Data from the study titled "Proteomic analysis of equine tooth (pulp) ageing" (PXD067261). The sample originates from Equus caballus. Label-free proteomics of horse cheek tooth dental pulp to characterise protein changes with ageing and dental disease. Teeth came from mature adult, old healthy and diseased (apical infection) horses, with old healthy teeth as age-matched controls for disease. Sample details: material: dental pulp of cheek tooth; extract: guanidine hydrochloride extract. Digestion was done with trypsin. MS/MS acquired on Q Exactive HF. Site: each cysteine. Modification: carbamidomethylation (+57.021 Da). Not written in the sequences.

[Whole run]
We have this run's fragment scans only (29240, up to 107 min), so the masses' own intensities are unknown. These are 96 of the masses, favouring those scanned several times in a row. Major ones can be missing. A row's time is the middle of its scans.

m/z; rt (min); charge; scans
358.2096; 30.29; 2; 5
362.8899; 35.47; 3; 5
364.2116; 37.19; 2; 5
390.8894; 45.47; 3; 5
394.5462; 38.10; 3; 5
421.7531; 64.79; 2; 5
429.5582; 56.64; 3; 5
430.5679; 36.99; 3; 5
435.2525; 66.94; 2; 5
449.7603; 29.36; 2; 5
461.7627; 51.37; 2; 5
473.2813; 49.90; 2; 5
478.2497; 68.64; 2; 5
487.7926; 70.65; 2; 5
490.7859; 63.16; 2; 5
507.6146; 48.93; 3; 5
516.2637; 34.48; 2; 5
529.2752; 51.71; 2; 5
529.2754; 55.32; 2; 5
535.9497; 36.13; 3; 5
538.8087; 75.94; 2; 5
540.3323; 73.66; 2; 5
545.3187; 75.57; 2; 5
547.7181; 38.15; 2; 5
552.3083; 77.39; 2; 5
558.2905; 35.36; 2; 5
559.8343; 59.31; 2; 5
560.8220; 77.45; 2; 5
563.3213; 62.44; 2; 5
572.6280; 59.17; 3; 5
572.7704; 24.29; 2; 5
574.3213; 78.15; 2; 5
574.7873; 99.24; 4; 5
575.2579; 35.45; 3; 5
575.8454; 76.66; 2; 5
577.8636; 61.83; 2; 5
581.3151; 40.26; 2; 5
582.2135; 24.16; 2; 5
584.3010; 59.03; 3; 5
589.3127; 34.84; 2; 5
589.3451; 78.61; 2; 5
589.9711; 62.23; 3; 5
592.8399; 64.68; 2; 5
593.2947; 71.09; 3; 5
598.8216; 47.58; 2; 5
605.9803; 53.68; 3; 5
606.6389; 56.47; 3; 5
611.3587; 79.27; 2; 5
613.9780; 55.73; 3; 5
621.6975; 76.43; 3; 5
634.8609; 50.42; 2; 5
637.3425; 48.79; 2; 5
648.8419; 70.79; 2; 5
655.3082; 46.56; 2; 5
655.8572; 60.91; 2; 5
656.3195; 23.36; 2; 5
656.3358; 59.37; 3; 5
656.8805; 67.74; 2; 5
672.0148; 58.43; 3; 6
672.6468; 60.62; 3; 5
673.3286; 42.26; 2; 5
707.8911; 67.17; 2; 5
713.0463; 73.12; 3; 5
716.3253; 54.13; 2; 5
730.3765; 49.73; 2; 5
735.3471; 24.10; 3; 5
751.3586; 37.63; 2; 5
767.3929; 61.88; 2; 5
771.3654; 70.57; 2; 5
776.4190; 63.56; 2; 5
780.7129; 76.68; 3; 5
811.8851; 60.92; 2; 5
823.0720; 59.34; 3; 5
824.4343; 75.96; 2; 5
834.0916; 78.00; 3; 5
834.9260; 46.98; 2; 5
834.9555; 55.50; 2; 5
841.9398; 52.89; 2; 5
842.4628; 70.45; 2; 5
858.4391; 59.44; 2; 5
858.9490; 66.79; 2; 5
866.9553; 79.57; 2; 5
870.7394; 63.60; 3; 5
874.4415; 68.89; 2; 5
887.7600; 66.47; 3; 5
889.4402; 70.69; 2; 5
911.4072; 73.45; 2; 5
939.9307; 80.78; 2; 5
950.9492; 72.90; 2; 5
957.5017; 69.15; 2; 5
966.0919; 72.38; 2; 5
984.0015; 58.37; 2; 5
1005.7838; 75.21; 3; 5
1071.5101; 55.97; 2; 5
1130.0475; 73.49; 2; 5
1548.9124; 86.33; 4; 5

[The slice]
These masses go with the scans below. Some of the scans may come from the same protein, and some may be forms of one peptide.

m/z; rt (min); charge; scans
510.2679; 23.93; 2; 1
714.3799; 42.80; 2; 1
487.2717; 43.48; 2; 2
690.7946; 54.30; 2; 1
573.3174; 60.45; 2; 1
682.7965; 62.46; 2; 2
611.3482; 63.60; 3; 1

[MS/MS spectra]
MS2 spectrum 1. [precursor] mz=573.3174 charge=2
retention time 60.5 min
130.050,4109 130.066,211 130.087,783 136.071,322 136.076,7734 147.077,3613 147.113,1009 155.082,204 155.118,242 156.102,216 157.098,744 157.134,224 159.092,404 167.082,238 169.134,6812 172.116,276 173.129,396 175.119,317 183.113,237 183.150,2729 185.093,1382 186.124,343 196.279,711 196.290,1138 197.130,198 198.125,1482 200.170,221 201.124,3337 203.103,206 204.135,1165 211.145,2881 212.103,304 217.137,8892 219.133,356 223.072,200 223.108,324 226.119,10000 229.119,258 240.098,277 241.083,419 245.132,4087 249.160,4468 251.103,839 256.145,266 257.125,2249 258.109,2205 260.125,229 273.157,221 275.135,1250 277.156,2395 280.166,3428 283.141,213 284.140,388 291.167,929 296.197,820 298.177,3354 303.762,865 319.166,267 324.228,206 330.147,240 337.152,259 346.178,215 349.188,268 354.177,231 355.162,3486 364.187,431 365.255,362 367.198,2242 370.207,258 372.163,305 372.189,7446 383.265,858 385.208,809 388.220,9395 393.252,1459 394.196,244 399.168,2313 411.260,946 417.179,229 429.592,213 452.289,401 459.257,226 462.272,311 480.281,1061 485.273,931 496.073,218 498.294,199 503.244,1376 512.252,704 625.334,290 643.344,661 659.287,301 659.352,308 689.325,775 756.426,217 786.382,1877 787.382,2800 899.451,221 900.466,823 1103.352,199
Peak identities: 136.076 imm. Y, 372.189 y3, 249.160 a2, 130.050 y1-NH3, 147.077 y1, 355.162 y3-NH3, 280.166 int SPL-H2O, 298.177 int SPL, 277.156 b2, 257.125 y2-H2O, 258.109 y2-NH3, 275.135 y2, 411.260 int PLSL, 485.273 y4, 385.208 int SPLS, 643.344 b6-H2O, 364.187 b3, 354.177 y3-H2O, 756.426 b7-H2O, 346.178 b3-H2O
Best candidate: IYSPLSLPQQ (prob. 99%)
Source protein: ATP synthase F(0) complex subunit 8 (MT-ATP8, P48663)
Likely interfering peptide: IMLPWDPSGK, charge 2, m/z 572.30; its peaks: 147.113 y1, 204.135 y2, 245.132 b2, 291.167 y3, 388.220 y4, 503.244 y5, 689.325 y6, 786.382 y7

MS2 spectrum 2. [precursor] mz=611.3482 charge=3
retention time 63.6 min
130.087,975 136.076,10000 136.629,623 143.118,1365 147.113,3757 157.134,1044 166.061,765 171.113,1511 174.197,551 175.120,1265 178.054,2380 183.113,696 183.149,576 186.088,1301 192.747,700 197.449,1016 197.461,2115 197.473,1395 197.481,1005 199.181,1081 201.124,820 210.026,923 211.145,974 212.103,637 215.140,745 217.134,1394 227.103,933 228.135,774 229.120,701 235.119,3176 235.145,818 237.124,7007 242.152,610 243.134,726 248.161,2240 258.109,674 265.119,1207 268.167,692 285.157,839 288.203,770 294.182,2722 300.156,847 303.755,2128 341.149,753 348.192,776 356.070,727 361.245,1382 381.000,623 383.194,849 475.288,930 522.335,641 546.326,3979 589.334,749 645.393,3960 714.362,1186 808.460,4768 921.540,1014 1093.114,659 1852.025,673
Peak identities: 136.076 imm. Y, 808.460 y7, 546.326 y5, 645.393 y6, 147.113 y1, 248.161 y2, 171.113 b2, 361.245 y3, 143.118 a2, 186.088 int AN, 921.540 y8, 130.087 y1-NH3, 211.145 int PL, 475.288 y4, 300.156 b3, 285.157 int VAN, 348.192 int ALY, 228.135 int NL, 215.140 int LT, 258.109 int EQ, 183.149 int PL-CO
Best candidate: VAEQTPLTALYVANLTK (prob. 99%)
Source protein: Aldehyde dehydrogenase, mitochondrial (ALDH2, P12762)

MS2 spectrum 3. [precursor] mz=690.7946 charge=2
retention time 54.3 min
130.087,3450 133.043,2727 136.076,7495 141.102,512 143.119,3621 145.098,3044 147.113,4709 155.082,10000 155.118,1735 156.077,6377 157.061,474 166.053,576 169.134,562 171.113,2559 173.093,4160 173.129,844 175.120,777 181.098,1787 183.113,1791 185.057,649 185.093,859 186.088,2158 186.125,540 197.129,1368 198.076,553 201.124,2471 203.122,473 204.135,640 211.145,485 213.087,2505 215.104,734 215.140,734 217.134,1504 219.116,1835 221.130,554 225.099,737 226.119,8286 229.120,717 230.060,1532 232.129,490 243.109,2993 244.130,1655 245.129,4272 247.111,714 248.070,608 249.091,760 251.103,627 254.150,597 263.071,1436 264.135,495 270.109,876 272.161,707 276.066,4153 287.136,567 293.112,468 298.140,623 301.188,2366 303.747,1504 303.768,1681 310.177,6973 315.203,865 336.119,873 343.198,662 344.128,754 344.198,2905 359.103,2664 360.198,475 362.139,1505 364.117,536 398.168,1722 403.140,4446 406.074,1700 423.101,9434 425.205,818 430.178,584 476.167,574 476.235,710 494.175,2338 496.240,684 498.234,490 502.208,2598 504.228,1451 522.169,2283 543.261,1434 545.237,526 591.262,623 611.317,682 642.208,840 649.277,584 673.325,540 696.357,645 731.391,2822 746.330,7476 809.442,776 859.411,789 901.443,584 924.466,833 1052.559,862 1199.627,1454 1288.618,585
Peak identities: 423.101 b3, 746.330 y6, 156.077 y1, 403.140 y3, 276.066 b2, 243.109 y2, 344.198 int PFV, 133.043 a1, 359.103 b3-CH4SO, 502.208 y4, 494.175 a4, 522.169 b4, 362.139 int DM[+15.9949]V, 504.228 int PFVC, 859.411 y7, 225.099 y2-H2O, 591.262 int PFVCS, 248.070 a2, 649.277 y5, 360.198 int M[+15.9949]VL
Best candidate: CDM[+15.9949]VLPFVCSH (prob. 99%)
Source protein: Uncharacterized protein (LOC100630020, A0A3Q2H313)
Likely interfering peptide: ATAVMPDGQFKDISLADYK, charge 3, m/z 690.68; its peaks: 147.113 y1, 173.093 b2, 244.130 b3, 310.177 y2, 343.198 b4, 425.205 y3, 496.240 y4, 696.357 y6, 809.442 y7, 924.466 y8, 1052.559 y9, 1199.627 y10

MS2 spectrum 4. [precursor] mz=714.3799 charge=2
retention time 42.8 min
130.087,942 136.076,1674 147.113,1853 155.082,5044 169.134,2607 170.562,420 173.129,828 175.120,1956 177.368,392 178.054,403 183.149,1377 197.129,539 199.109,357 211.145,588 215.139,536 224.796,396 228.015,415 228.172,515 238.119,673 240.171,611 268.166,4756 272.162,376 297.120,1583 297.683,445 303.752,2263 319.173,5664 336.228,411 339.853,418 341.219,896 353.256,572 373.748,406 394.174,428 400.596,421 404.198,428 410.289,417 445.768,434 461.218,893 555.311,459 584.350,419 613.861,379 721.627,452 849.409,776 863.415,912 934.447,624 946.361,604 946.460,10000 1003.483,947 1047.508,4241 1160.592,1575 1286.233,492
Peak identities: 946.460 y9, 319.173 y3, 155.082 b2, 268.166 b3, 1047.508 y10, 175.120 y1, 1160.592 y11, 183.149 int PL-CO, 849.409 y8, 240.171 a3, 211.145 int PL, 197.129 int LT-H2O, 215.139 int LT, 199.109 int TP
Best candidate: GPLLTPSQSLDGSR (prob. 99%)
Source protein: Potassium channel tetramerization domain containing 12 (KCTD12, A0A5F5PZS2)

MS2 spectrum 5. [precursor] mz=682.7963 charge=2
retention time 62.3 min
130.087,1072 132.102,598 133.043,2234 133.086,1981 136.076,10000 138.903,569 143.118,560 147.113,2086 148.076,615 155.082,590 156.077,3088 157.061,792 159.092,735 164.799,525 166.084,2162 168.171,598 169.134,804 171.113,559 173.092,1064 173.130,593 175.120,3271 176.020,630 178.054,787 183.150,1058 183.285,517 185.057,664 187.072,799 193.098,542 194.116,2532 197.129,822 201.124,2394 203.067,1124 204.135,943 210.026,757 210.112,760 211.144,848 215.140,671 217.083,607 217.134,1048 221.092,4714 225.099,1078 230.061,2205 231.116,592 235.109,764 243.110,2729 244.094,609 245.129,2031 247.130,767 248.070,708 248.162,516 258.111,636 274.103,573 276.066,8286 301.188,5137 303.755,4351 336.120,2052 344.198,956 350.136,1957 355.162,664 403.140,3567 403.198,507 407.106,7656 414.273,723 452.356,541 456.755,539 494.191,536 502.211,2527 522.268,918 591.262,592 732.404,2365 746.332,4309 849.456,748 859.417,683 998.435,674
Relative to scan 3, this peptide measures about 16.00 Da lighter. The peaks in common include that scan's b2, y1, y2, y3, y4, y6 and y7. Shifted by that mass: that scan's b3 to 407.106.
Peak identities: 276.066 b2, 407.106 b3, 746.332 y6, 403.140 y3, 156.077 y1, 243.110 y2, 502.211 y4, 133.043 a1, 225.099 y2-H2O, 344.198 int PFV, 248.070 a2, 859.417 y7, 591.262 int PFVCS
Best candidate: CDMVLPFVCSH (prob. 99%)
Source protein: Uncharacterized protein (LOC100630020, A0A3Q2H313)

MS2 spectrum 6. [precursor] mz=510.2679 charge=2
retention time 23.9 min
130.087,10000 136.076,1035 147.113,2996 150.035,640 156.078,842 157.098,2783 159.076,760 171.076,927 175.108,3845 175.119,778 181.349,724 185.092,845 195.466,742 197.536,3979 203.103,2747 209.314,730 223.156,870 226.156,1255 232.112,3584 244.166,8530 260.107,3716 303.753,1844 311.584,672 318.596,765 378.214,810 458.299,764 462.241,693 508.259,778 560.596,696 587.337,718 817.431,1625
Peak identities: 130.087 y1-NH3, 244.166 y2, 175.108 a2, 147.113 y1, 203.103 b2, 817.431 y7, 226.156 y2-H2O, 185.092 b2-H2O, 458.299 y4, 587.337 y5
Best candidate: TTTEETLPK (prob. 99%)
Source protein: Adiponectin D (ADID, A0A9R1SF53)

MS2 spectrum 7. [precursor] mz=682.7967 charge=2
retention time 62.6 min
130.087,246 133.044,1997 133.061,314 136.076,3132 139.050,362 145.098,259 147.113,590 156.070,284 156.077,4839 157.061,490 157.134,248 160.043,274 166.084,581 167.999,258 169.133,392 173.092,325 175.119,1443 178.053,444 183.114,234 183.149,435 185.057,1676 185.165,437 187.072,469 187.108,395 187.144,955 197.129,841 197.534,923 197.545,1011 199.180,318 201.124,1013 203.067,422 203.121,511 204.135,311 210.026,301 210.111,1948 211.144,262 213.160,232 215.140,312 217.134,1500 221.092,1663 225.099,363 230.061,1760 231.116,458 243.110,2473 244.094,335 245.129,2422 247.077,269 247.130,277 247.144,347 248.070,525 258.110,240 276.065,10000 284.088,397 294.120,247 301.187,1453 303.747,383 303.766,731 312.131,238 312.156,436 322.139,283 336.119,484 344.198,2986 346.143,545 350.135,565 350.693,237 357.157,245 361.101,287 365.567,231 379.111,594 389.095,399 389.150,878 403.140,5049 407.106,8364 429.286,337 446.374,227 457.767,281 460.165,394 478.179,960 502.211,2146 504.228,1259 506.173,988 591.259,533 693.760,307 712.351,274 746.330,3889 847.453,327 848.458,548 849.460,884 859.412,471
The same precursor as scan 5 and at about the same time. The peaks in common include scan 5's b2, b3, y1, y2, y3, y4, y6 and y7.
Peak identities: 276.065 b2, 407.106 b3, 403.140 y3, 156.077 y1, 746.330 y6, 344.198 int MVL, 243.110 y2, 245.129 int PF, 502.211 y4, 133.044 a1, 217.134 int PF-CO, 504.228 int PFVC, 506.173 b4, 478.179 a4, 379.111 a3, 346.143 int DMV, 591.259 int PFVCS, 248.070 a2, 203.121 int MV-CO, 859.412 y7, 231.116 int MV, 185.165 int VL-CO, 183.149 int LP-CO, 389.095 b3-H2O, 225.099 y2-H2O, 247.144 int FV, 247.077 int DM, 211.144 int LP, 213.160 int VL
Best candidate: CDMVLPFVCSH (prob. 99%)
Source protein: Uncharacterized protein (LOC100630020, A0A3Q2H313)

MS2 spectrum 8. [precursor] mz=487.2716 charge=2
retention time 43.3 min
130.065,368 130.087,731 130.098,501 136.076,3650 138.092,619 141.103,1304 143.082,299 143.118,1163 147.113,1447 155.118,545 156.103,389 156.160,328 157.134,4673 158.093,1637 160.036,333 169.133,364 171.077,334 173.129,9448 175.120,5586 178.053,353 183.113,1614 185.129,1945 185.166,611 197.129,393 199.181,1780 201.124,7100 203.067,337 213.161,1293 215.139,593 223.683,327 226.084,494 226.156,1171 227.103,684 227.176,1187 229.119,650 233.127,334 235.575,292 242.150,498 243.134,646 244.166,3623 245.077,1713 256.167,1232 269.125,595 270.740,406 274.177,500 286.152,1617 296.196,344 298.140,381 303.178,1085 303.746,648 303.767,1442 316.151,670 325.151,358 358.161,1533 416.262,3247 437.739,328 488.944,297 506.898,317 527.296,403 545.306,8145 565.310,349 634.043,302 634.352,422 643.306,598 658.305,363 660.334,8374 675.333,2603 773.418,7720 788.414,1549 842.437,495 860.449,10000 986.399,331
Peak identities: 860.449 y7, 173.129 a2, 660.334 y5, 545.306 y4, 773.418 y6, 201.124 b2, 175.120 y1, 416.262 y3, 245.077 int DE, 158.093 y1-NH3, 286.152 y2-NH3, 183.113 b2-H2O, 358.161 int LDE, 303.178 y2, 316.151 int SLD, 229.119 int LD, 243.134 int EL, 643.306 y5-NH3, 215.139 int EL-CO, 242.150 int LQ, 842.437 y7-H2O, 527.296 y4-H2O, 298.140 int SLD-H2O, 296.196 b3-H2O
Best candidate: LSLDELQR (prob. 99%)
Source protein: Sodium/potassium-transporting ATPase subunit alpha-1 (ATP1A1, P18907)

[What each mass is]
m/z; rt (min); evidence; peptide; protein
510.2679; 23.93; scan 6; TTTEETLPK; ADID
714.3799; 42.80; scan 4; GPLLTPSQSLDGSR; KCTD12
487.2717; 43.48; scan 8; LSLDELQR; ATP1A1
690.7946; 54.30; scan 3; CDM[+15.9949]VLPFVCSH; Uncharacterized protein (A0A3Q2H313)
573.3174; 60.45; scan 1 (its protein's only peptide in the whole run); IYSPLSLPQQ; MT-ATP8 (rests on one peptide)
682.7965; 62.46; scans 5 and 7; CDMVLPFVCSH; Uncharacterized protein (A0A3Q2H313)
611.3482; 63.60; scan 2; VAEQTPLTALYVANLTK; ALDH2